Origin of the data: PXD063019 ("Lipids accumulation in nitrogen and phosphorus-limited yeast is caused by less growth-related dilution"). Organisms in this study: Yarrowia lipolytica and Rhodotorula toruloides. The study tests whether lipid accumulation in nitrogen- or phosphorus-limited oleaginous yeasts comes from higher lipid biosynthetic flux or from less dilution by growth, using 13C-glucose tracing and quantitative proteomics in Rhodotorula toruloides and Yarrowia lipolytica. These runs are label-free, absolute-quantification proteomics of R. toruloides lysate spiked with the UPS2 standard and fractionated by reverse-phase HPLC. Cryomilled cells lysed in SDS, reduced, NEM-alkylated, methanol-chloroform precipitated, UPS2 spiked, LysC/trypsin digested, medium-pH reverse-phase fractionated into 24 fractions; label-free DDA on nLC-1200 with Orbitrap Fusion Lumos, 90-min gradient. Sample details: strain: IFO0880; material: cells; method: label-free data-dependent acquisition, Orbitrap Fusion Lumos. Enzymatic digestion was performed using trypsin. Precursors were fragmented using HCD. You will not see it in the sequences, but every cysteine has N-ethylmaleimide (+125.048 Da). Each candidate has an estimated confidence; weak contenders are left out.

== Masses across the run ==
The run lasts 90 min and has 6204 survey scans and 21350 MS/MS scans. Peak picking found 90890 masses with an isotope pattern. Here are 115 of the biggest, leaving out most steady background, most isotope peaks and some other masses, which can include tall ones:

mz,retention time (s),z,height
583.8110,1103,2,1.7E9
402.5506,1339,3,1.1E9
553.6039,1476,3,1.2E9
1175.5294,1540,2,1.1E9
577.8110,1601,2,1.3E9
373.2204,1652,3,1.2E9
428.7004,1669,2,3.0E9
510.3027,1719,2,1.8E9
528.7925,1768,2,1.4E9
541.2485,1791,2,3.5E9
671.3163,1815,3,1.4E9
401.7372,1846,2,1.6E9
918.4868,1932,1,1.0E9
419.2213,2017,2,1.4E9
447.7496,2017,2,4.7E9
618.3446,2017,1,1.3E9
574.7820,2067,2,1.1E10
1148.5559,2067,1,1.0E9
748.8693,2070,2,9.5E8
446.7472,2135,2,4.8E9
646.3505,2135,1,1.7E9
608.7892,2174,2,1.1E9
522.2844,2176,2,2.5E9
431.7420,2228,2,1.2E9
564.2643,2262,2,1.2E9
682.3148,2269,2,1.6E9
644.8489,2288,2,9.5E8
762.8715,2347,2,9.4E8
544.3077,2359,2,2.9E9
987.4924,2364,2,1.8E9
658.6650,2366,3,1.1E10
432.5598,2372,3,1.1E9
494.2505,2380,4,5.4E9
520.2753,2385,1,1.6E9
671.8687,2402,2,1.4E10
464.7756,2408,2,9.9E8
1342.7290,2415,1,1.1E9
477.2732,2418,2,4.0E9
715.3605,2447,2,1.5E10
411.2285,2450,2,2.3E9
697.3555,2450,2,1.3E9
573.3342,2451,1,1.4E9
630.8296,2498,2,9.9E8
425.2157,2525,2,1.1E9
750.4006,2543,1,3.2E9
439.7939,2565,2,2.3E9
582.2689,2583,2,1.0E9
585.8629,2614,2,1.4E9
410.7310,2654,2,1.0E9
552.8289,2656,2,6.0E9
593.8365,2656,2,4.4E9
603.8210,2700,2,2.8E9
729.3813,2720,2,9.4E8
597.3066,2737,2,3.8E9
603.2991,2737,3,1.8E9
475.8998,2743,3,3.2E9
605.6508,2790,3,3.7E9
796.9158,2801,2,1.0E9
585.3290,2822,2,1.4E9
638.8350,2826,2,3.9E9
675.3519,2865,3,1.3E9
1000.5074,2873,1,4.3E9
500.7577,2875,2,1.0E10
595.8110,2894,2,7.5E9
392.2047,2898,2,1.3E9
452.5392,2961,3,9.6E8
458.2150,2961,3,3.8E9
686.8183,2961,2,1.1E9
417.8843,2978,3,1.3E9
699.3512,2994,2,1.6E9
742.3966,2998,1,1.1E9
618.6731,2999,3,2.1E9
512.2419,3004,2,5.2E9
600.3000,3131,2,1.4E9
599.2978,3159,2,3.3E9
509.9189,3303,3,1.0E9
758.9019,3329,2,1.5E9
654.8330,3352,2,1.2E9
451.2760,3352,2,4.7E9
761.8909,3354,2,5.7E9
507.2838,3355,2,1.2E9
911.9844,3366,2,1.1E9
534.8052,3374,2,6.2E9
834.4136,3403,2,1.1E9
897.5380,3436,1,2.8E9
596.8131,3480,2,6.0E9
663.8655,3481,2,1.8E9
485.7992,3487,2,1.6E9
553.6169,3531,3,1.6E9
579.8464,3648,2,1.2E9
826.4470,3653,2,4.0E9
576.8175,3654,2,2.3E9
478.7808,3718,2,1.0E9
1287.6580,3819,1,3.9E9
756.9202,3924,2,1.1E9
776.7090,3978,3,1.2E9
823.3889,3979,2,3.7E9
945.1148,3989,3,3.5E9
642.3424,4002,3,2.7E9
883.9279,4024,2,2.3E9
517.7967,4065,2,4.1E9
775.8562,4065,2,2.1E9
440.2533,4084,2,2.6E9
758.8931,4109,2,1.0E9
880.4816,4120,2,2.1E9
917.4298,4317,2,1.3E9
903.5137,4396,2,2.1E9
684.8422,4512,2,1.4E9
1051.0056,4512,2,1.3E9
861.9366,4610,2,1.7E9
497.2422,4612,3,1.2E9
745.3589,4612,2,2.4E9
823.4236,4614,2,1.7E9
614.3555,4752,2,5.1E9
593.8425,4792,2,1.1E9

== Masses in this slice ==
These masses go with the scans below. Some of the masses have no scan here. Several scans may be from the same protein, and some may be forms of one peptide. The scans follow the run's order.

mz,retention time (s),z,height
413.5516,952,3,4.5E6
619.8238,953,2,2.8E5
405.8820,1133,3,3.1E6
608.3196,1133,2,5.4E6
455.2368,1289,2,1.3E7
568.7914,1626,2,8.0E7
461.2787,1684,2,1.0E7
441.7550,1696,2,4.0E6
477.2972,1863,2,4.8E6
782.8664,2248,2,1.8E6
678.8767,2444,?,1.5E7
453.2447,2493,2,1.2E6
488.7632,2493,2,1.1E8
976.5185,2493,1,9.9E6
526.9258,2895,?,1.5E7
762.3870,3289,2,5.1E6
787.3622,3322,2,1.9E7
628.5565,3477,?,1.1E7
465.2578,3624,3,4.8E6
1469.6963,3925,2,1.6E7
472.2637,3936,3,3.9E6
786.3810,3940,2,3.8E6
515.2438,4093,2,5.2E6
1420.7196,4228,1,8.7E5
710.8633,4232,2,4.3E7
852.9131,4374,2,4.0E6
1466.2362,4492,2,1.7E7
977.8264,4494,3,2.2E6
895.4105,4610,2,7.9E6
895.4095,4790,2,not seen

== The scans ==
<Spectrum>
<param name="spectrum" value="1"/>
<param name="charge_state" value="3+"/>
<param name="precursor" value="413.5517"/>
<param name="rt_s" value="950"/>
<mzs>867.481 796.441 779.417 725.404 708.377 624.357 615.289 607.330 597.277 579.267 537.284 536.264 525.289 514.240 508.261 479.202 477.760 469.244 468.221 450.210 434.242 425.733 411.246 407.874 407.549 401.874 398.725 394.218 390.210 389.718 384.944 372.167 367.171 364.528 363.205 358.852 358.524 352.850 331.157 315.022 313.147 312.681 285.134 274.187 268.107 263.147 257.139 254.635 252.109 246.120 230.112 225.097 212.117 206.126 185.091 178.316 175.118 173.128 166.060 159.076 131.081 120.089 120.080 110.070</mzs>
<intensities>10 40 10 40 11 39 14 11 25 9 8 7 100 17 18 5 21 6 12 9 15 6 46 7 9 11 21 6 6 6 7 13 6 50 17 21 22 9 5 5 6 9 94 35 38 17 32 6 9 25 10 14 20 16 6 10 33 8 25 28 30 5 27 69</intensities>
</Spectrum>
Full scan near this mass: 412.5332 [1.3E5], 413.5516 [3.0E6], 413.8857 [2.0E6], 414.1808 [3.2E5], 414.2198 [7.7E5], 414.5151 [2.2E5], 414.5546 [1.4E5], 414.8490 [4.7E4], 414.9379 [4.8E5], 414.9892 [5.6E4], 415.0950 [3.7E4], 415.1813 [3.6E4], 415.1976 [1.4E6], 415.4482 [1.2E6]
Ranking:
1. FHSAATVNHVR	confident
Fragment assignments: 110.070 -> imm H; 120.080 -> imm F; 131.081 -> internal SA-CO; 159.076 -> internal SA; 175.118 -> y(1); 206.126 -> y(3)²⁺; 225.097 -> internal HS; 230.112 -> internal SAA; 252.109 -> internal NH; 254.635 -> y(4)-NH3²⁺; 257.139 -> a(2); 263.147 -> y(4)²⁺; 274.187 -> y(2); 285.134 -> b(2); 312.681 -> y(5)²⁺; 363.205 -> y(6)²⁺; 364.528 -> y(10)³⁺; 367.171 -> internal HSAA; 372.167 -> b(3); 389.718 -> y(7)-H2O²⁺; 390.210 -> y(7)-NH3²⁺; 394.218 -> y(3)-NH3; 398.725 -> y(7)²⁺; 407.549 -> precursor-H2O³⁺; 407.874 -> precursor-NH3³⁺; 411.246 -> y(3); 425.733 -> y(8)-NH3²⁺; 434.242 -> y(8)²⁺; 469.244 -> y(9)-NH3²⁺; 477.760 -> y(9)²⁺; 508.261 -> y(4)-NH3; 514.240 -> b(5); 525.289 -> y(4); 537.284 -> y(10)-H2O²⁺; 597.277 -> b(6)-H2O; 607.330 -> y(5)-NH3; 615.289 -> b(6); 624.357 -> y(5); 708.377 -> y(6)-NH3; 725.404 -> y(6); 779.417 -> y(7)-NH3; 796.441 -> y(7); 867.481 -> y(8)

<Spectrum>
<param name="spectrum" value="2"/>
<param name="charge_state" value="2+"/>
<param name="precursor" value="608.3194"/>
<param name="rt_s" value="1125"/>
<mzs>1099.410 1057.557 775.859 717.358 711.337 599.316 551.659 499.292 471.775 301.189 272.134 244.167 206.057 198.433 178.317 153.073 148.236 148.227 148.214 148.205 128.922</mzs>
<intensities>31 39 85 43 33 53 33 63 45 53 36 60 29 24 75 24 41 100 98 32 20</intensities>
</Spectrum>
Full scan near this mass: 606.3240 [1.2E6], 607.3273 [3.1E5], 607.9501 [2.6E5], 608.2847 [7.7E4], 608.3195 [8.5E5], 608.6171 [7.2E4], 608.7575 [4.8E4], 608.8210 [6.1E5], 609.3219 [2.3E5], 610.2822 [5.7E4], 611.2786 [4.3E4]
Ranking:
1. SADTSRVPTGPK	fairly confident
Fragment assignments: 244.167 -> y(2); 301.189 -> y(3); 471.775 -> y(9)²⁺; 499.292 -> y(5); 599.316 -> precursor-H2O²⁺; 717.358 -> b(7)

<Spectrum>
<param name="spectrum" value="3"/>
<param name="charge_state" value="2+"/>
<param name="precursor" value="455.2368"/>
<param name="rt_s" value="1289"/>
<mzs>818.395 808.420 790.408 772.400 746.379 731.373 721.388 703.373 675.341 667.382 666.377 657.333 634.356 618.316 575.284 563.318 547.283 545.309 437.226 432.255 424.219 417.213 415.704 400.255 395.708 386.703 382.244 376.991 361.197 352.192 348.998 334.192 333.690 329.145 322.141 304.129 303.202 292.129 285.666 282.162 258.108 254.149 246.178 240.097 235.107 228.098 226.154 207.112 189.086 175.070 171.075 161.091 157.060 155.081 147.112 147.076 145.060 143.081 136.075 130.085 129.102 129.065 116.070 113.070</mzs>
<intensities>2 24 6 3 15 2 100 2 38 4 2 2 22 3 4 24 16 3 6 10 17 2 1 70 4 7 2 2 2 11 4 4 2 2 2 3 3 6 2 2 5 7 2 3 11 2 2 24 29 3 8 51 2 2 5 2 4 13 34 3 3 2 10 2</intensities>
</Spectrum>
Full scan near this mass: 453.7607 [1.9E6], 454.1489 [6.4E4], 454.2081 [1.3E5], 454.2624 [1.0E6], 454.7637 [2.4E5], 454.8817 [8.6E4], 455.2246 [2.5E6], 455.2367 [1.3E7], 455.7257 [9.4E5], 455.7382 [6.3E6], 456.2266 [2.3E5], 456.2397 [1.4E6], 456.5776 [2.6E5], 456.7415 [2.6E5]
Ranking:
1. TSSAYPGVK	confident
Fragment assignments: 129.102 -> y(1)-H2O; 130.085 -> y(1)-NH3; 136.075 -> imm Y; 147.076 -> internal SS-CO; 147.112 -> y(1); 155.081 -> internal PG; 157.060 -> internal SS-H2O; 161.091 -> a(2); 171.075 -> b(2)-H2O; 175.070 -> internal SS; 189.086 -> b(2); 246.178 -> y(2); 254.149 -> internal PGV; 258.108 -> b(3)-H2O; 282.162 -> y(5)²⁺; 303.202 -> y(3); 304.129 -> internal SAY-H2O; 322.141 -> internal SAY; 329.145 -> b(4)-H2O; 352.192 -> y(7)-H2O²⁺; 361.197 -> y(7)²⁺; 382.244 -> y(4)-H2O; 395.708 -> y(8)-H2O²⁺; 400.255 -> y(4); 417.213 -> internal YPGV; 563.318 -> y(5); 634.356 -> y(6); 703.373 -> y(7)-H2O; 721.388 -> y(7); 790.408 -> y(8)-H2O; 808.420 -> y(8)
Looks chimeric with: YAGADGLSR, charge 2, m/z 455.22; its peaks: 235.107 -> b(2); 292.129 -> b(3); 432.255 -> y(4); 547.283 -> y(5); 618.316 -> y(6); 675.341 -> y(7); 746.379 -> y(8)

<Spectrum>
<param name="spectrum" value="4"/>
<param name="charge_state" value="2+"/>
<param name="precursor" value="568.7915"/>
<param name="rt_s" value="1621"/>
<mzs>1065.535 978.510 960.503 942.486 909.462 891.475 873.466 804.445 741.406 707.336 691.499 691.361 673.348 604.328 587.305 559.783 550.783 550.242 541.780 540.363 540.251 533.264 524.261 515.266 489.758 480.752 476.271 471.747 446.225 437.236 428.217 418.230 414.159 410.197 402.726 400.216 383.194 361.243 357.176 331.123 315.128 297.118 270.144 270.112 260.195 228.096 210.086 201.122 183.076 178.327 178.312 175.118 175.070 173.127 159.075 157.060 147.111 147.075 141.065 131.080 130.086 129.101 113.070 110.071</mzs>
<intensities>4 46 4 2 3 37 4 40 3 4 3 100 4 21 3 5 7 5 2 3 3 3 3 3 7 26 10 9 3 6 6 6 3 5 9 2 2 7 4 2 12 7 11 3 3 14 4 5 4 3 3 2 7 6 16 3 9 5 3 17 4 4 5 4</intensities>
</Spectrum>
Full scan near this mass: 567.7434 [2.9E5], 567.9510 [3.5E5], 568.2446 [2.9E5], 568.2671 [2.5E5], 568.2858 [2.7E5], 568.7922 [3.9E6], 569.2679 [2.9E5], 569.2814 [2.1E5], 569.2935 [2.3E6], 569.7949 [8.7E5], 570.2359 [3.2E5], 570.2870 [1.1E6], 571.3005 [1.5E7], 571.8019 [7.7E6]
Ranking: unknown

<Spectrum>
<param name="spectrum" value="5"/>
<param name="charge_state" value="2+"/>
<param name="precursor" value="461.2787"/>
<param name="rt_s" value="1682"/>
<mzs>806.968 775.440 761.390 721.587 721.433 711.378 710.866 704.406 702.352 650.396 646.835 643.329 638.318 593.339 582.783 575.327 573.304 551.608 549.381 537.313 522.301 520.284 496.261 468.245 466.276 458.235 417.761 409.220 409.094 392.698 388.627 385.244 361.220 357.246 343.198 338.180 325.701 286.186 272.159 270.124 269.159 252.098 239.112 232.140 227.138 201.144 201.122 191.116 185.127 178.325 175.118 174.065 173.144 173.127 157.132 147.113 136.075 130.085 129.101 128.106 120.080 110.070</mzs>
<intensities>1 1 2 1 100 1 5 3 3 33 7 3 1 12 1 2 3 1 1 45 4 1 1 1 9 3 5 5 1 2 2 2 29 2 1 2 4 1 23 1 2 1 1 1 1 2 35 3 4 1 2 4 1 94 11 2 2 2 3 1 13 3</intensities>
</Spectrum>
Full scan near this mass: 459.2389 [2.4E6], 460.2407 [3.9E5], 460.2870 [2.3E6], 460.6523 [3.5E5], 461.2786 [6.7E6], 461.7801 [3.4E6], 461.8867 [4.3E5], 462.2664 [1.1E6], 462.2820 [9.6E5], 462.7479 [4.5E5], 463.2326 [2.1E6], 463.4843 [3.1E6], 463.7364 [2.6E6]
Ranking:
1. SIAIAYRK	confident
Fragment assignments: 129.101 -> y(1)-H2O; 130.085 -> y(1)-NH3; 136.075 -> imm Y; 147.113 -> y(1); 157.132 -> internal IA-CO; 173.127 -> a(2); 185.127 -> internal IA; 201.122 -> b(2); 269.159 -> y(4)²⁺; 272.159 -> b(3); 286.186 -> y(2)-NH3; 325.701 -> y(5)²⁺; 357.246 -> a(4); 361.220 -> y(6)²⁺; 385.244 -> b(4); 417.761 -> y(7)²⁺; 466.276 -> y(3); 520.284 -> y(4)-NH3; 537.313 -> y(4); 650.396 -> y(5); 704.406 -> y(6)-NH3; 721.433 -> y(6); 775.440 -> b(7)

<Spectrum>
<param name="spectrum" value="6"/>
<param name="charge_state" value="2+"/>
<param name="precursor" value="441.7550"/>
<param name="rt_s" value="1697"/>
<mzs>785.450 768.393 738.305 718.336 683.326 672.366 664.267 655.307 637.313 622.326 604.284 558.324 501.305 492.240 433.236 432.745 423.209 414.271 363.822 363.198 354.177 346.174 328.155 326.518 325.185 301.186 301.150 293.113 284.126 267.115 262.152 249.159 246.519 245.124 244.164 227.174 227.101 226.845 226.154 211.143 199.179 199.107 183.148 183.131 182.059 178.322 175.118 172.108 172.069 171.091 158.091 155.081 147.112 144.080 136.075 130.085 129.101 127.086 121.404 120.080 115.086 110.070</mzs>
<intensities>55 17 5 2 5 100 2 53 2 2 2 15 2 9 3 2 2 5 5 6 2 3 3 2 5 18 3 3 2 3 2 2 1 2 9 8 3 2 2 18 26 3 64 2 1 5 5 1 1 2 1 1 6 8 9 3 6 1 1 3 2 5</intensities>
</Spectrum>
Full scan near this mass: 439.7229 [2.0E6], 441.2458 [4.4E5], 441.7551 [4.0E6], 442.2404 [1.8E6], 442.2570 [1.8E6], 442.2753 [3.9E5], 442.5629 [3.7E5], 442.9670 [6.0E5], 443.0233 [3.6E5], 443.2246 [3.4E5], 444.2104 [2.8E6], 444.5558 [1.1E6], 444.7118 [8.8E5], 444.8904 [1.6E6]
Ranking:
1. PLNGSIGPK	confident
Fragment assignments: 127.086 -> internal GP-CO; 129.101 -> y(1)-H2O; 130.085 -> y(1)-NH3; 147.112 -> y(1); 155.081 -> internal GP; 172.069 -> internal NG; 183.148 -> a(2); 211.143 -> b(2); 226.154 -> y(2)-H2O; 244.164 -> y(2); 301.186 -> y(3); 325.185 -> b(3); 414.271 -> y(4); 432.745 -> precursor-H2O²⁺; 433.236 -> precursor-NH3²⁺; 501.305 -> y(5); 558.324 -> y(6); 622.326 -> b(7)-NH3; 672.366 -> y(7); 785.450 -> y(8)

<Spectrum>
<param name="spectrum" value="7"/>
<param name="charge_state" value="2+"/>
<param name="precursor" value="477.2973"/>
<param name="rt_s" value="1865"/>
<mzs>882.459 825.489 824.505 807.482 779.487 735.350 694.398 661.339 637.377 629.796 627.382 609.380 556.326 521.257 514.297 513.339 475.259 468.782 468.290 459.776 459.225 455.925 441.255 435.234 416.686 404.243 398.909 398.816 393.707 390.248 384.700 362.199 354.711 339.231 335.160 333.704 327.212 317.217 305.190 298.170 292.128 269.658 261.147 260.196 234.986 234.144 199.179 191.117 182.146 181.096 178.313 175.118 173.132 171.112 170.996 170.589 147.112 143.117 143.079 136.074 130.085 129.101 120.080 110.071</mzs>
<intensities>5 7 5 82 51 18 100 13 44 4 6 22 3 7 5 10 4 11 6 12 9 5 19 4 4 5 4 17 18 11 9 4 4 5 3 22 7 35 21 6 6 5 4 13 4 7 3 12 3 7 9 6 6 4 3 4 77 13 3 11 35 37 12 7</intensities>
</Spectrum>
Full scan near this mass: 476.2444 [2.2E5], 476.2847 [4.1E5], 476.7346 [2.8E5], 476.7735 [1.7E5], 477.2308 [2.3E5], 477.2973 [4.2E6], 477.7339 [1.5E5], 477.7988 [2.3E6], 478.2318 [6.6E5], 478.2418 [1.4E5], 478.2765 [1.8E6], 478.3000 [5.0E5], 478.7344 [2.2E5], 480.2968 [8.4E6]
Ranking:
1. GLRNPVGIK	confident
Fragment assignments: 129.101 -> y(1)-H2O; 130.085 -> y(1)-NH3; 143.117 -> a(2); 147.112 -> y(1); 171.112 -> b(2); 260.196 -> y(2); 261.147 -> b(5)-NH3²⁺; 269.658 -> b(5)²⁺; 317.217 -> y(3); 327.212 -> b(3); 404.243 -> b(8)²⁺; 441.255 -> b(4); 468.290 -> precursor-H2O²⁺; 468.782 -> precursor-NH3²⁺; 513.339 -> y(5); 609.380 -> a(6); 627.382 -> y(6); 637.377 -> b(6); 694.398 -> b(7); 779.487 -> a(8); 807.482 -> b(8)

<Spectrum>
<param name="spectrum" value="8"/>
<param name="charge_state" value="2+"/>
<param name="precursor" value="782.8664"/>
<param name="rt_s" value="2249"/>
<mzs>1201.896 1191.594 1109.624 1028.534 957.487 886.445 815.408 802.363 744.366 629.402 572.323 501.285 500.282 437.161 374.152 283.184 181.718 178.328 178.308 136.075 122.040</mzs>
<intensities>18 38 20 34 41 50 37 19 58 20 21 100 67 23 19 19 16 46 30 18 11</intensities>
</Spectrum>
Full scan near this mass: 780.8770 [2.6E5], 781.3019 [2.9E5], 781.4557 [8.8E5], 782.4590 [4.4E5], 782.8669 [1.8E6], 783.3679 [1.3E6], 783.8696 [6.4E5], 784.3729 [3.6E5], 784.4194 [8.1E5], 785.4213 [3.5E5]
Ranking:
1. GMGGAYAAAAGGGGGGGIGR	fairly confident
Fragment assignments: 136.075 -> imm Y; 374.152 -> b(5); 744.366 -> y(10); 815.408 -> y(11); 886.445 -> y(12); 957.487 -> y(13); 1028.534 -> y(14); 1191.594 -> y(15)

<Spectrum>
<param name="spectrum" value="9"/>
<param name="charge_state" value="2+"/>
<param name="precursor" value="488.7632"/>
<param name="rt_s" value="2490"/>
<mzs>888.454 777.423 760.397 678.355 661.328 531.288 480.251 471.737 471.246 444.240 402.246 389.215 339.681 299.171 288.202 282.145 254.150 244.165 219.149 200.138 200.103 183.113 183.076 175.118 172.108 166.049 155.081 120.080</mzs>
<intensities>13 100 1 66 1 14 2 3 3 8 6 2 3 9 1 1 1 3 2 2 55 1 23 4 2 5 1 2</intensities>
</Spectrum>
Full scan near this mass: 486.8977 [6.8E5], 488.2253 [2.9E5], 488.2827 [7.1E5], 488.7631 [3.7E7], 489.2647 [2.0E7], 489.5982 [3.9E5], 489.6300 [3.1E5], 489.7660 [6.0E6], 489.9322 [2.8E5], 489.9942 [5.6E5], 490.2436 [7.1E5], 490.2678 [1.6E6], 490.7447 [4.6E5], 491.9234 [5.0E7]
Ranking:
1. AQVFENLR	confident
Fragment assignments: 120.080 -> imm F; 172.108 -> a(2); 175.118 -> y(1); 183.076 -> b(2)-NH3; 200.103 -> b(2); 282.145 -> b(3)-NH3; 288.202 -> y(2); 299.171 -> b(3); 339.681 -> y(5)²⁺; 389.215 -> y(6)²⁺; 402.246 -> y(3); 444.240 -> y(7)-H2O²⁺; 480.251 -> precursor-NH3²⁺; 531.288 -> y(4); 661.328 -> y(5)-NH3; 678.355 -> y(5); 760.397 -> y(6)-NH3; 777.423 -> y(6); 888.454 -> y(7)-NH3

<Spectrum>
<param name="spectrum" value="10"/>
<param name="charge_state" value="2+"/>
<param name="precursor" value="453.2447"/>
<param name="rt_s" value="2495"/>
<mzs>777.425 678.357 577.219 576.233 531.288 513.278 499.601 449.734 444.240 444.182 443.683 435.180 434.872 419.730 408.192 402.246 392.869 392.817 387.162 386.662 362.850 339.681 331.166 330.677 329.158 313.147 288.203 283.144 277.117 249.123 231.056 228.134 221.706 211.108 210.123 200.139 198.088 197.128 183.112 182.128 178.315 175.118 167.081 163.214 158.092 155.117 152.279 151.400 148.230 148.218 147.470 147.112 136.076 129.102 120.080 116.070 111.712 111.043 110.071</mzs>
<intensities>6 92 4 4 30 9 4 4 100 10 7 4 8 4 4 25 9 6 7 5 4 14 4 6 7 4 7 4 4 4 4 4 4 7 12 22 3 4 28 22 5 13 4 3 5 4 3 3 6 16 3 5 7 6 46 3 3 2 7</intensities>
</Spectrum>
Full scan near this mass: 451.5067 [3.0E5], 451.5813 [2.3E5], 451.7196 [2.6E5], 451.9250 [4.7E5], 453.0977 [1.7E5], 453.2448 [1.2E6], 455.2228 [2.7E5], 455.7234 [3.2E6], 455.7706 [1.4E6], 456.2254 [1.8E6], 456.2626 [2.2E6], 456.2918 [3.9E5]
Relative to scan 9, this peptide measures about 71.04 Da lighter. The two peak together, so the shorter may have broken off the longer in the ion source. Recurring here: that scan's y(1), y(2), y(3), y(4), y(5), y(5)²⁺ and y(6). Shifted by that mass: that scan's b(3) to 228.134 (b(2) here).
Ranking:
1. QVFENLR	confident
Fragment assignments: 120.080 -> imm F; 158.092 -> y(1)-NH3; 175.118 -> y(1); 200.139 -> a(2); 210.123 -> b(2)-H2O; 211.108 -> b(2)-NH3; 228.134 -> b(2); 249.123 -> internal FE-CO; 277.117 -> internal FE; 288.203 -> y(2); 330.677 -> y(5)-H2O²⁺; 331.166 -> y(5)-NH3²⁺; 339.681 -> y(5)²⁺; 402.246 -> y(3); 444.240 -> precursor-H2O²⁺; 513.278 -> y(4)-H2O; 531.288 -> y(4); 678.357 -> y(5); 777.425 -> y(6)

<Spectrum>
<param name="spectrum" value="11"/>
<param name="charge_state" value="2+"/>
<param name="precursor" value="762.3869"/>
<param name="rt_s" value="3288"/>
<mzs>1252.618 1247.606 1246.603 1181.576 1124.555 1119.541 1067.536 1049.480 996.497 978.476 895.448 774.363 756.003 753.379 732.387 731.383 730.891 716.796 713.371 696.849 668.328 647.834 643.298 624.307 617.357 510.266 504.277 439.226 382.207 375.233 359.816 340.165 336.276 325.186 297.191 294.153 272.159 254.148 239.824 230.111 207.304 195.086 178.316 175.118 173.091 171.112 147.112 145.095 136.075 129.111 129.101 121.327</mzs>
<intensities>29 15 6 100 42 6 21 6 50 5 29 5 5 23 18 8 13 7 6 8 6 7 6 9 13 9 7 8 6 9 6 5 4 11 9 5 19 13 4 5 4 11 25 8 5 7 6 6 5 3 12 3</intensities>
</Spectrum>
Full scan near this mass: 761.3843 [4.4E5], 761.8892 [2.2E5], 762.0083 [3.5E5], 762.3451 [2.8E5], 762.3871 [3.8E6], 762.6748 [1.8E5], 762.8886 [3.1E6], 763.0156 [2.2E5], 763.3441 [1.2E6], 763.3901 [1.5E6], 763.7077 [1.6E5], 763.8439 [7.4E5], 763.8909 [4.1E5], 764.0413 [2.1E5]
Ranking:
1. LGTAGGATYDLESIR	confident
Fragment assignments: 136.075 -> imm Y; 145.095 -> internal TA-CO; 171.112 -> b(2); 173.091 -> internal TA; 175.118 -> y(1); 230.111 -> internal GTA; 254.148 -> b(3)-H2O; 272.159 -> b(3); 325.186 -> b(4)-H2O; 375.233 -> y(3); 382.207 -> b(5)-H2O; 439.226 -> b(6)-H2O; 504.277 -> y(4); 510.266 -> b(7)-H2O; 617.357 -> y(5); 668.328 -> y(13)-H2O²⁺; 732.387 -> y(6); 753.379 -> precursor-H2O²⁺; 895.448 -> y(7); 978.476 -> y(8)-H2O; 996.497 -> y(8); 1067.536 -> y(9); 1124.555 -> y(10); 1181.576 -> y(11); 1252.618 -> y(12)

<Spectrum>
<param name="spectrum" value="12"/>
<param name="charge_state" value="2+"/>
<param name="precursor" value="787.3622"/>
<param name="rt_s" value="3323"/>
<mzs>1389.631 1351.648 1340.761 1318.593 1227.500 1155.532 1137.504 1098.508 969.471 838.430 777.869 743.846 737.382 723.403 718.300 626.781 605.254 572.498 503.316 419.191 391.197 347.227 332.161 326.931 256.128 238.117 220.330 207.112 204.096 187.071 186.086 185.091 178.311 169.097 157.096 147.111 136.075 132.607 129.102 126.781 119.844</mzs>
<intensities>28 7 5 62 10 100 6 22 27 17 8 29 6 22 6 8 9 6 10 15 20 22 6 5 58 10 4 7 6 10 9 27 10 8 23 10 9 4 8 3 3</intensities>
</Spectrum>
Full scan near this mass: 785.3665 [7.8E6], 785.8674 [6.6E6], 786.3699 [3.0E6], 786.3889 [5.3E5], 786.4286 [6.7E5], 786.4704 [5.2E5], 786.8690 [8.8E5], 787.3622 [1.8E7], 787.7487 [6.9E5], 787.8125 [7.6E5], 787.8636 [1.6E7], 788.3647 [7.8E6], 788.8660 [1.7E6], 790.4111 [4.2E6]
Ranking:
1. SPAYGEMDGYGVSLK	confident
Fragment assignments: 129.102 -> y(1)-H2O; 136.075 -> imm Y; 147.111 -> y(1); 157.096 -> a(2); 169.097 -> internal PA; 185.091 -> b(2); 187.071 -> internal GE; 238.117 -> b(3)-H2O; 256.128 -> b(3); 332.161 -> internal PAY; 347.227 -> y(3); 391.197 -> a(4); 419.191 -> b(4); 503.316 -> y(5); 605.254 -> b(6); 723.403 -> y(7); 743.846 -> y(14)²⁺; 838.430 -> y(8); 969.471 -> y(9); 1098.508 -> y(10); 1155.532 -> y(11); 1227.500 -> b(12); 1318.593 -> y(12); 1389.631 -> y(13)

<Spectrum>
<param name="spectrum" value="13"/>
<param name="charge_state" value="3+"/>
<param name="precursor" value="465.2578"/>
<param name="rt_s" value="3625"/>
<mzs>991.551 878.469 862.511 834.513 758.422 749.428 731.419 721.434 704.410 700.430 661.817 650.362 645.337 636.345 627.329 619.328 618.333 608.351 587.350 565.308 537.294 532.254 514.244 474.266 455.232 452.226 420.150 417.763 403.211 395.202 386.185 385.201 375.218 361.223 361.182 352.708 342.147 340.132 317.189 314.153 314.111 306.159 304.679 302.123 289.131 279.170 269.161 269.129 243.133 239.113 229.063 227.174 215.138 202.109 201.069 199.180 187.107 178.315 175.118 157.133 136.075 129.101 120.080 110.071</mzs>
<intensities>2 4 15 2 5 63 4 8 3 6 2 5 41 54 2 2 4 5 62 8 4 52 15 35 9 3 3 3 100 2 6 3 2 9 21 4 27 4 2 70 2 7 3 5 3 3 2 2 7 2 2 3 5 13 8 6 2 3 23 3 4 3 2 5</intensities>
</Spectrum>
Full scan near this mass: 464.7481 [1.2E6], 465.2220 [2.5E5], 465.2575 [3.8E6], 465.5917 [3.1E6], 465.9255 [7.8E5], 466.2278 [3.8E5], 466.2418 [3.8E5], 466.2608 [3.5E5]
Ranking:
1. GVTHGLALLEPMR	confident
Fragment assignments: 110.071 -> imm H; 129.101 -> a(2); 175.118 -> y(1); 199.180 -> internal LL-CO; 202.109 -> y(3)²⁺; 215.138 -> internal LE-CO; 227.174 -> internal LL; 239.113 -> internal TH; 243.133 -> internal LE; 289.131 -> y(2)-NH3; 306.159 -> y(2); 375.218 -> b(8)²⁺; 385.201 -> y(3)-H2O; 386.185 -> y(3)-NH3; 395.202 -> b(4); 403.211 -> y(3); 452.226 -> b(5); 514.244 -> y(4)-H2O; 532.254 -> y(4); 565.308 -> b(6); 608.351 -> a(7); 618.333 -> b(7)-H2O; 627.329 -> y(5)-H2O; 636.345 -> b(7); 645.337 -> y(5); 721.434 -> a(8); 731.419 -> b(8)-H2O; 749.428 -> b(8); 758.422 -> y(6); 834.513 -> a(9); 862.511 -> b(9); 991.551 -> b(10)

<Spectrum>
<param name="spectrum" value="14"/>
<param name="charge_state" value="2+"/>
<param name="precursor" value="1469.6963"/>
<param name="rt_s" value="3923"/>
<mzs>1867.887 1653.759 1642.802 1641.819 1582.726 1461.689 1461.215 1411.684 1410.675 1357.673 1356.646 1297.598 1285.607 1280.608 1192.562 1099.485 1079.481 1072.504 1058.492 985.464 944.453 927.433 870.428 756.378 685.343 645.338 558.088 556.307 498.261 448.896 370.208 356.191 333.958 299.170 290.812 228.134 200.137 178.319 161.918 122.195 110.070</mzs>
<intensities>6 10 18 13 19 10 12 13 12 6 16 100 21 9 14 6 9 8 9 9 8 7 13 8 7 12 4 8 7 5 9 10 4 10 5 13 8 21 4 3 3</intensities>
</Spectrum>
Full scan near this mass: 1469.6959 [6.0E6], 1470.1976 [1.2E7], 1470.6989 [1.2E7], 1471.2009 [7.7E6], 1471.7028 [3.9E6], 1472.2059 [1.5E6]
Ranking:
1. NIAAQFGGGGAQGGVAGDIPTNDNAETVHIS	confident
Fragment assignments: 110.070 -> imm H; 200.137 -> a(2); 228.134 -> b(2); 299.170 -> b(3); 356.191 -> y(3); 370.208 -> b(4); 498.261 -> b(5); 556.307 -> y(5); 645.338 -> b(6); 685.343 -> y(6); 756.378 -> y(7); 870.428 -> y(8); 927.433 -> b(11)-NH3; 944.453 -> b(11); 985.464 -> y(9); 1072.504 -> b(12); 1099.485 -> y(10); 1285.607 -> b(15); 1297.598 -> y(12); 1356.646 -> b(16); 1410.675 -> y(13); 1411.684 -> y(13)+i; 1582.726 -> y(15); 1641.819 -> b(19); 1653.759 -> y(16)

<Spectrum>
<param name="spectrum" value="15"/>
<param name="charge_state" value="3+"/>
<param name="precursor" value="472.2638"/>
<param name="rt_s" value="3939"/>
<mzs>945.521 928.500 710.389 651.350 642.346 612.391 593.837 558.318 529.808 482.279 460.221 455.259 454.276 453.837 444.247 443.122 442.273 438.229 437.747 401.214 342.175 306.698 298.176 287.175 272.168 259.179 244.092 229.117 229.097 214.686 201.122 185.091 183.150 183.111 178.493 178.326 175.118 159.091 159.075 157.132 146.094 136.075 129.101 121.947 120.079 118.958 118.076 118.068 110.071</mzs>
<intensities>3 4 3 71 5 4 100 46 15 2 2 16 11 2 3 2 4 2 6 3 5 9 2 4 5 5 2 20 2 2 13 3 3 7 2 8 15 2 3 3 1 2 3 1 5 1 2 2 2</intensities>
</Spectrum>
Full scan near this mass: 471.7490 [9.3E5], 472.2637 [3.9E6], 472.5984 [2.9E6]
Ranking:
1. LDAGIAFDLARPR	confident
Fragment assignments: 120.079 -> imm F; 175.118 -> y(1); 201.122 -> a(2); 229.117 -> b(2); 244.092 -> internal DAG; 272.168 -> y(2); 306.698 -> y(5)²⁺; 437.747 -> y(7)²⁺; 482.279 -> y(4)-NH3; 529.808 -> y(9)²⁺; 558.318 -> y(10)²⁺; 593.837 -> y(11)²⁺; 612.391 -> y(5); 642.346 -> y(12)-H2O²⁺; 651.350 -> y(12)²⁺; 710.389 -> y(6)-NH3; 928.500 -> y(8)-NH3; 945.521 -> y(8)

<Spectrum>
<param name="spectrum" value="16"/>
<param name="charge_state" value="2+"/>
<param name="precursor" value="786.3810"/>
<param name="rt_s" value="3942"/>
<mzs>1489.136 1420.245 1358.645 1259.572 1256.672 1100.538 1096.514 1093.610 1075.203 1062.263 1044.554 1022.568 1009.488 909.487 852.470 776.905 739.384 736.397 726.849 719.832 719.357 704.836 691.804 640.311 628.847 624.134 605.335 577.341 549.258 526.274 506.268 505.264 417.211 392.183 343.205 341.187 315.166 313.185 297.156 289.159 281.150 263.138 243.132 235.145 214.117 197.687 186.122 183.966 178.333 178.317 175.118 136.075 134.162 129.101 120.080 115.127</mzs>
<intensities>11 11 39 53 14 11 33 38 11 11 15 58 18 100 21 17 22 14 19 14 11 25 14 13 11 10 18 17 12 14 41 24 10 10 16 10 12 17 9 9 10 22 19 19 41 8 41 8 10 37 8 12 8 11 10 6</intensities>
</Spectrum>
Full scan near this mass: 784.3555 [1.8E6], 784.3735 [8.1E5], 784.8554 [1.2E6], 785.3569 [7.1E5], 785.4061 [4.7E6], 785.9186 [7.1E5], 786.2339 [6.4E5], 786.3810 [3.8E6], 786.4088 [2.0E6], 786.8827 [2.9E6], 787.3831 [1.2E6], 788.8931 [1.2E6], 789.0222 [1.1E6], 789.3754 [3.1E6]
Ranking: none found

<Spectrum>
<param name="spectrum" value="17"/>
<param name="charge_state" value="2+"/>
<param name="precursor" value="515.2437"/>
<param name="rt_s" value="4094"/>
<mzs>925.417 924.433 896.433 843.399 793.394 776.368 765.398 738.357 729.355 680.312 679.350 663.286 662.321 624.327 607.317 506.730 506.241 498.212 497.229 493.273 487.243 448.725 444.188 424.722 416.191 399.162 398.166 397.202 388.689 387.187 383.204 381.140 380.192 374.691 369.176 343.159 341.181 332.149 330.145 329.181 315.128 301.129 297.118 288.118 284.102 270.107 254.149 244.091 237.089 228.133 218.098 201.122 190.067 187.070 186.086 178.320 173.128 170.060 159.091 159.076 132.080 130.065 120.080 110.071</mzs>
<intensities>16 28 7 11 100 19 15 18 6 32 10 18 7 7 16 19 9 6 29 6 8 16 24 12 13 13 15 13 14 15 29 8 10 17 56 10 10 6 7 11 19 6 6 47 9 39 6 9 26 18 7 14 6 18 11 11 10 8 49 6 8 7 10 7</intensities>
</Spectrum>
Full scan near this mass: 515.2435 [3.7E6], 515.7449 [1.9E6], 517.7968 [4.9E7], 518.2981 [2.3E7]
Ranking:
1. WNLHELMS	confident
Fragment assignments: 110.071 -> imm H; 159.091 -> imm W; 237.089 -> y(2); 284.102 -> b(2)-NH3; 301.129 -> b(2); 332.149 -> b(5)-NH3²⁺; 380.192 -> internal LHE; 388.689 -> b(6)-NH3²⁺; 397.202 -> b(6)²⁺; 493.273 -> internal LHEL; 506.241 -> precursor-H2O²⁺; 506.730 -> precursor-NH3²⁺; 663.286 -> b(5)-NH3; 680.312 -> b(5); 729.355 -> y(6); 765.398 -> a(6); 776.368 -> b(6)-NH3; 793.394 -> b(6); 843.399 -> y(7); 924.433 -> b(7)

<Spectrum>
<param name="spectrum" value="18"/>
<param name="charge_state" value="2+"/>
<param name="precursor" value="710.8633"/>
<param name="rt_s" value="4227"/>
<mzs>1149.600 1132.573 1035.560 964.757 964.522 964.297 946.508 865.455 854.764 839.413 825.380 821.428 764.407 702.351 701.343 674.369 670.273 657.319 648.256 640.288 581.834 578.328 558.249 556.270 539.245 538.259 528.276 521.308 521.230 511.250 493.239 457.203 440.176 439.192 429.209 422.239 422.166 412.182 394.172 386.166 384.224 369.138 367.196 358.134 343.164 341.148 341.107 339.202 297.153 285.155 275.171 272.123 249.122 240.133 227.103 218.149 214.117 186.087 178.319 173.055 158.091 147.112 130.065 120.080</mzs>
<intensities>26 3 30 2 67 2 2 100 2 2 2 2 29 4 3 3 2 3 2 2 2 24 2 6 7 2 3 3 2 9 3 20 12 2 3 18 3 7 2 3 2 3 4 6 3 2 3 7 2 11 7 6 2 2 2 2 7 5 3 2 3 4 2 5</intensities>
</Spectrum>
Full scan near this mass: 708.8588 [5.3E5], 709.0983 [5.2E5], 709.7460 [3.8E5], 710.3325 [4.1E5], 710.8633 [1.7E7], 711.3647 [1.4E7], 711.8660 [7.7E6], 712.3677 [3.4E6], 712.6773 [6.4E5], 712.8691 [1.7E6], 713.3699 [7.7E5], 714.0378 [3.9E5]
Ranking:
1. GDVNAVTWGVFGAK	confident
Fragment assignments: 120.080 -> imm F; 147.112 -> y(1); 158.091 -> internal NA-CO; 173.055 -> b(2); 186.087 -> internal NA; 214.117 -> internal VN; 218.149 -> y(2); 272.123 -> b(3); 275.171 -> y(3); 285.155 -> internal VNA; 369.138 -> b(4)-NH3; 384.224 -> internal VNAV; 386.166 -> b(4); 422.239 -> y(4); 429.209 -> a(5); 439.192 -> b(5)-H2O; 440.176 -> b(5)-NH3; 457.203 -> b(5); 521.308 -> y(5); 528.276 -> a(6); 538.259 -> b(6)-H2O; 539.245 -> b(6)-NH3; 556.270 -> b(6); 578.328 -> y(6); 640.288 -> b(7)-NH3; 657.319 -> b(7); 702.351 -> precursor-NH3²⁺; 764.407 -> y(7); 825.380 -> b(8)-H2O; 865.455 -> y(8); 946.508 -> y(9)-H2O; 964.522 -> y(9); 1035.560 -> y(10); 1132.573 -> y(11)-NH3; 1149.600 -> y(11)

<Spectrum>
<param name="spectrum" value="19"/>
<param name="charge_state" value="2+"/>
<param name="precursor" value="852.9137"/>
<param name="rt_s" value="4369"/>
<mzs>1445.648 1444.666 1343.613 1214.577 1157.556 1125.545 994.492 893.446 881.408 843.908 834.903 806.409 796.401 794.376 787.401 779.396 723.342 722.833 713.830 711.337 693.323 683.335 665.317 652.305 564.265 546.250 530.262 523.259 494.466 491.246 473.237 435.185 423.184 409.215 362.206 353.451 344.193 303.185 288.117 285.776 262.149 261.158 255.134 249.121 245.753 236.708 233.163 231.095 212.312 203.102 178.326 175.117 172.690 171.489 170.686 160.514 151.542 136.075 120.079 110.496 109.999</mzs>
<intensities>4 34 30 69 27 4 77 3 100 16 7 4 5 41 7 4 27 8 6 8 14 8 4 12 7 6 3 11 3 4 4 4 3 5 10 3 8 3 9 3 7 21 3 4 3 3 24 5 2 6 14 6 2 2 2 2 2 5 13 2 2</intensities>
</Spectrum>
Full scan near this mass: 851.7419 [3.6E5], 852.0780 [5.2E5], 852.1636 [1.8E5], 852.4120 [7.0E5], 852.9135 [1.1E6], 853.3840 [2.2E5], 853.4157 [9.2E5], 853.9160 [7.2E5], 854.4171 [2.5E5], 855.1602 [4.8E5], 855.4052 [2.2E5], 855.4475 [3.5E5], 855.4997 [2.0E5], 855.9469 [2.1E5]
Ranking:
1. LFTEGYLSAAENFSR	confident
Fragment assignments: 120.079 -> imm F; 136.075 -> imm Y; 175.117 -> y(1); 203.102 -> internal TE-CO; 231.095 -> internal TE; 233.163 -> a(2); 249.121 -> internal FT; 261.158 -> b(2); 262.149 -> y(2); 288.117 -> internal TEG; 344.193 -> b(3)-H2O; 362.206 -> b(3); 409.215 -> y(3); 435.185 -> internal FTEG; 473.237 -> b(4)-H2O; 491.246 -> b(4); 523.259 -> y(4); 530.262 -> b(5)-H2O; 652.305 -> y(5); 683.335 -> a(6); 693.323 -> b(6)-H2O; 711.337 -> b(6); 713.830 -> y(13)-H2O²⁺; 722.833 -> y(13)²⁺; 723.342 -> y(6); 794.376 -> y(7); 806.409 -> b(7)-H2O; 843.908 -> precursor-H2O²⁺; 881.408 -> y(8); 893.446 -> b(8)-H2O; 994.492 -> y(9); 1157.556 -> y(10); 1214.577 -> y(11); 1343.613 -> y(12); 1444.666 -> y(13)

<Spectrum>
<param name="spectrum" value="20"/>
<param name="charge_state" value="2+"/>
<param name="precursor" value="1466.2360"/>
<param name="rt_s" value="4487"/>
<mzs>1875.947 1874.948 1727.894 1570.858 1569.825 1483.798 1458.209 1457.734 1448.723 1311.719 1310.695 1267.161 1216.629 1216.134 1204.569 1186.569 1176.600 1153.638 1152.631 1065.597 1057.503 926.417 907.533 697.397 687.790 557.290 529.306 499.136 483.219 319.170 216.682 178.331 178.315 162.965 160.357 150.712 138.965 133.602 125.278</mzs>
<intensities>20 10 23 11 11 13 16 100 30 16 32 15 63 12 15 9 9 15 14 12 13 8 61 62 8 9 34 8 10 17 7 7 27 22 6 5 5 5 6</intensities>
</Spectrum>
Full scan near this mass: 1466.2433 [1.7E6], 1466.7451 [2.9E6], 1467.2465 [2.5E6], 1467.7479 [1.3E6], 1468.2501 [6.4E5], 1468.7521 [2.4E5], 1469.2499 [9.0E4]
Ranking:
1. GPSASTPSTSALFGTSTASASGTPLPAPIGSR	fairly confident
Fragment assignments: 319.170 -> y(3); 483.219 -> b(6)-H2O; 529.306 -> y(5); 557.290 -> internal PSTSAL; 697.397 -> y(7); 907.533 -> y(9); 926.417 -> b(11)-H2O; 1057.503 -> b(12); 1065.597 -> y(11); 1152.631 -> y(12); 1153.638 -> y(12)+i; 1186.569 -> b(13)-H2O; 1204.569 -> b(13); 1216.134 -> y(26)²⁺; 1310.695 -> y(14); 1457.734 -> precursor-NH3²⁺; 1569.825 -> y(17); 1727.894 -> y(19); 1874.948 -> y(20); 1875.947 -> y(20)+i

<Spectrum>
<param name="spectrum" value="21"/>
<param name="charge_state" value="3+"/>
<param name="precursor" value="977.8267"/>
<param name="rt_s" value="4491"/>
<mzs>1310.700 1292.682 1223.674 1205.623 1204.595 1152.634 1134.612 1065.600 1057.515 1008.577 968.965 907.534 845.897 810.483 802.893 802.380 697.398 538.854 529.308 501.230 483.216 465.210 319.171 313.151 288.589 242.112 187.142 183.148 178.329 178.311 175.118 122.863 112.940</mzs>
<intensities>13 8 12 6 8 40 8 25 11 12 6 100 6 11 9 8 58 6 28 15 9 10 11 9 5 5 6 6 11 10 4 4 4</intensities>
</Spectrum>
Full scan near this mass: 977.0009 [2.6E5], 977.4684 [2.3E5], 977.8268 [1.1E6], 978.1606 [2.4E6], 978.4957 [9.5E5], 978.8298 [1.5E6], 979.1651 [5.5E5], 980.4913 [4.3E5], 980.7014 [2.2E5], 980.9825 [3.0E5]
The same neutral mass as scan 20, in a different charge state and at about the same time. The peaks in common include scan 20's b(13), y(3), y(5), y(7), y(9), y(11), y(12) and y(14).
Ranking:
1. GPSASTPSTSALFGTSTASASGTPLPAPIGSR	confident
Fragment assignments: 175.118 -> y(1); 242.112 -> b(3); 313.151 -> b(4); 319.171 -> y(3); 483.216 -> b(6)-H2O; 501.230 -> b(6); 529.308 -> y(5); 697.398 -> y(7); 810.483 -> y(8); 907.534 -> y(9); 1008.577 -> y(10); 1057.515 -> b(12); 1065.600 -> y(11); 1134.612 -> y(12)-H2O; 1152.634 -> y(12); 1204.595 -> b(13); 1223.674 -> y(13); 1292.682 -> y(14)-H2O; 1310.700 -> y(14)

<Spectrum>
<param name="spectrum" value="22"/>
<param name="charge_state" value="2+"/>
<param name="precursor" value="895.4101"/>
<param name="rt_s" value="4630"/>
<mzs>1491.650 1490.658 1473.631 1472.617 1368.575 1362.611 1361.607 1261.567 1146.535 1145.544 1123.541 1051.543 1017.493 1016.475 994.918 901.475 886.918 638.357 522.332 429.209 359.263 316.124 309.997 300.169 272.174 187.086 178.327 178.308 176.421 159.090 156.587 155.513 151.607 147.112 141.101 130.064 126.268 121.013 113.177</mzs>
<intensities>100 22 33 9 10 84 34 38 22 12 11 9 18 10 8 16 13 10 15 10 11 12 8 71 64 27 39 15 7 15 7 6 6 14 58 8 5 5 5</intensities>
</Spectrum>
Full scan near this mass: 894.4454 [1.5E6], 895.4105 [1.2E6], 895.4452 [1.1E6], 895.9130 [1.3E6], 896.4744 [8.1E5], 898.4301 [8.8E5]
Ranking:
1. LWETDEDTYDYLVK	confident
Fragment assignments: 147.112 -> y(1); 159.090 -> imm W; 272.174 -> a(2); 300.169 -> b(2); 359.263 -> y(3); 429.209 -> b(3); 522.332 -> y(4); 901.475 -> y(7); 1016.475 -> y(8); 1145.544 -> y(9); 1361.607 -> y(11); 1472.617 -> y(12)-H2O; 1473.631 -> y(12)-NH3; 1490.658 -> y(12)

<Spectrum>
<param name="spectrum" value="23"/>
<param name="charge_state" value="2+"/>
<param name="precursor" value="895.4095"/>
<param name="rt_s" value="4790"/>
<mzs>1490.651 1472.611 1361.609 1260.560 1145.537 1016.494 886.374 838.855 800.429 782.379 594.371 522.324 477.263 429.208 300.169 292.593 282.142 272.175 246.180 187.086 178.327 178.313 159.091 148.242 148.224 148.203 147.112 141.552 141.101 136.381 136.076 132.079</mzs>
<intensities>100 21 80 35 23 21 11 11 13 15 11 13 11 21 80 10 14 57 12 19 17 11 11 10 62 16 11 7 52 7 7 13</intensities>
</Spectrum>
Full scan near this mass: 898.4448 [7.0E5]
The same precursor as scan 22, but 3 min later. Recurring here: that scan's b(2), b(3), y(1), y(4), y(8), y(9), y(11) and y(12).
Ranking:
1. LWETDEDTYDYLVK	confident
Fragment assignments: 136.076 -> imm Y; 147.112 -> y(1); 159.091 -> imm W; 246.180 -> y(2); 272.175 -> a(2); 300.169 -> b(2); 429.208 -> b(3); 522.324 -> y(4); 800.429 -> y(6); 838.855 -> y(13)²⁺; 1016.494 -> y(8); 1145.537 -> y(9); 1260.560 -> y(10); 1361.609 -> y(11); 1490.651 -> y(12)

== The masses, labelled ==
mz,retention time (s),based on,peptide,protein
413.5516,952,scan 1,FHSAATVNHVR,Phospho-2-dehydro-3-deoxyheptonate aldolase (A0A0K3CLR7)
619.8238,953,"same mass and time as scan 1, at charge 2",FHSAATVNHVR,Phospho-2-dehydro-3-deoxyheptonate aldolase (A0A0K3CLR7)
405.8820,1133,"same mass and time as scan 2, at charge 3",SADTSRVPTGPK,THO complex subunit 2 (A0A0K3CF41)
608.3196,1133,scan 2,SADTSRVPTGPK,THO complex subunit 2 (A0A0K3CF41)
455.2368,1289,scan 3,TSSAYPGVK,Phospho-2-dehydro-3-deoxyheptonate aldolase (A0A0K3CLR7)
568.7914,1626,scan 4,no label,-
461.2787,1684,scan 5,SIAIAYRK,RHTO0S29e01200g1_1 (A0A061BI74)
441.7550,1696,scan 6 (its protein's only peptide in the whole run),PLNGSIGPK,VASt domain-containing protein (A0A0K3CJ17) (rests on one peptide)
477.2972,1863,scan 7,GLRNPVGIK,Phospho-2-dehydro-3-deoxyheptonate aldolase (A0A0K3CLR7)
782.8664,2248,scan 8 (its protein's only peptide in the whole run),GMGGAYAAAAGGGGGGGIGR,FGENESH: predicted gene_7.162 protein (A0A0K3CL34) (rests on one peptide)
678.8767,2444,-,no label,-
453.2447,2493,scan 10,QVFENLR,histone deacetylase (A0A2T0AAC2)
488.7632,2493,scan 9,AQVFENLR,histone deacetylase (A0A2T0AAC2)
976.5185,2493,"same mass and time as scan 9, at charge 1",AQVFENLR,histone deacetylase (A0A2T0AAC2)
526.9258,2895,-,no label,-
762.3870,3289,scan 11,LGTAGGATYDLESIR,CTLH domain-containing protein (A0A0K3CR40)
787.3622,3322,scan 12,SPAYGEMDGYGVSLK,RHTO0S15e04522g1_1 (A0A061BDE3)
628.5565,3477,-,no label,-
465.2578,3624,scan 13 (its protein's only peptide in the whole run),GVTHGLALLEPMR,Protein OS-9 homolog (A0A0K3C794) (rests on one peptide)
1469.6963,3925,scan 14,NIAAQFGGGGAQGGVAGDIPTNDNAETVHIS,RHTO0S29e01200g1_1 (A0A061BI74)
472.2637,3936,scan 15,LDAGIAFDLARPR,THO complex subunit 2 (A0A0K3CF41)
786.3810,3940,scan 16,no label,-
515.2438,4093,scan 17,WNLHELMS,CTLH domain-containing protein (A0A0K3CR40)
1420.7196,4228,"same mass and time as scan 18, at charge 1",GDVNAVTWGVFGAK,RHTO0S15e04522g1_1 (A0A061BDE3)
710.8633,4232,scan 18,GDVNAVTWGVFGAK,RHTO0S15e04522g1_1 (A0A061BDE3)
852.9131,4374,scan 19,LFTEGYLSAAENFSR,CTLH domain-containing protein (A0A0K3CR40)
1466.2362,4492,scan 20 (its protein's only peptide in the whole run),GPSASTPSTSALFGTSTASASGTPLPAPIGSR,BY PROTMAP: gi|472587295|gb|EMS24794.1| cold-shock DNA-binding domain containing protein [Rhodosporidium toruloides NP11] gi|647401222|emb|CDR47306.1| RHTO0S14e01992g1_1 [Rhodosporidium toruloides] (A0A0K3CA77) (rests on one peptide)
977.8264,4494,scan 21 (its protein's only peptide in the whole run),GPSASTPSTSALFGTSTASASGTPLPAPIGSR,BY PROTMAP: gi|472587295|gb|EMS24794.1| cold-shock DNA-binding domain containing protein [Rhodosporidium toruloides NP11] gi|647401222|emb|CDR47306.1| RHTO0S14e01992g1_1 [Rhodosporidium toruloides] (A0A0K3CA77) (rests on one peptide)
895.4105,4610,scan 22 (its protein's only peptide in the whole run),LWETDEDTYDYLVK,Putative Phosphoadenylyl-sulfate reductase Thioredoxin (A0A0K3CRW2) (rests on one peptide)
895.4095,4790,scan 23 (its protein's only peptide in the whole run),LWETDEDTYDYLVK,Putative Phosphoadenylyl-sulfate reductase Thioredoxin (A0A0K3CRW2) (rests on one peptide)

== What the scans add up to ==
- Scans 1, 3 and 7: 3 peptides of Phospho-2-dehydro-3-deoxyheptonate aldolase (FGENESH: predicted gene_7.397, A0A0K3CLR7). These scans cover residues 183-193, 325-333 and 401-409 of its 521 residues.
- Scans 2 and 15: 2 peptides of THO complex subunit 2 (FGENESH: predicted gene_6.356, A0A0K3CF41). These scans cover residues 988-1000 and 1484-1495 of its 1998 residues.
- Scans 5 and 14: 2 peptides of RHTO0S29e01200g1_1 (RHTO0S_29e01200g, A0A061BI74). These scans cover residues 8-38 and 206-213 of its 313 residues.
- Scans 9 and 10: 2 peptides of histone deacetylase (AAT19DRAFT_13938, A0A2T0AAC2). These scans cover residues 381-388 of its 601 residues.
- Scans 11, 17 and 19: 3 peptides of CTLH domain-containing protein (FGENESH: predicted gene_17.182, A0A0K3CR40). These scans cover residues 35-49, 58-72 and 273-280 of its 312 residues.
- Scans 12 and 18: 2 peptides of RHTO0S15e04522g1_1 (RHTO0S_15e04522g, A0A061BDE3). These scans cover residues 371-385 and 532-545 of its 633 residues.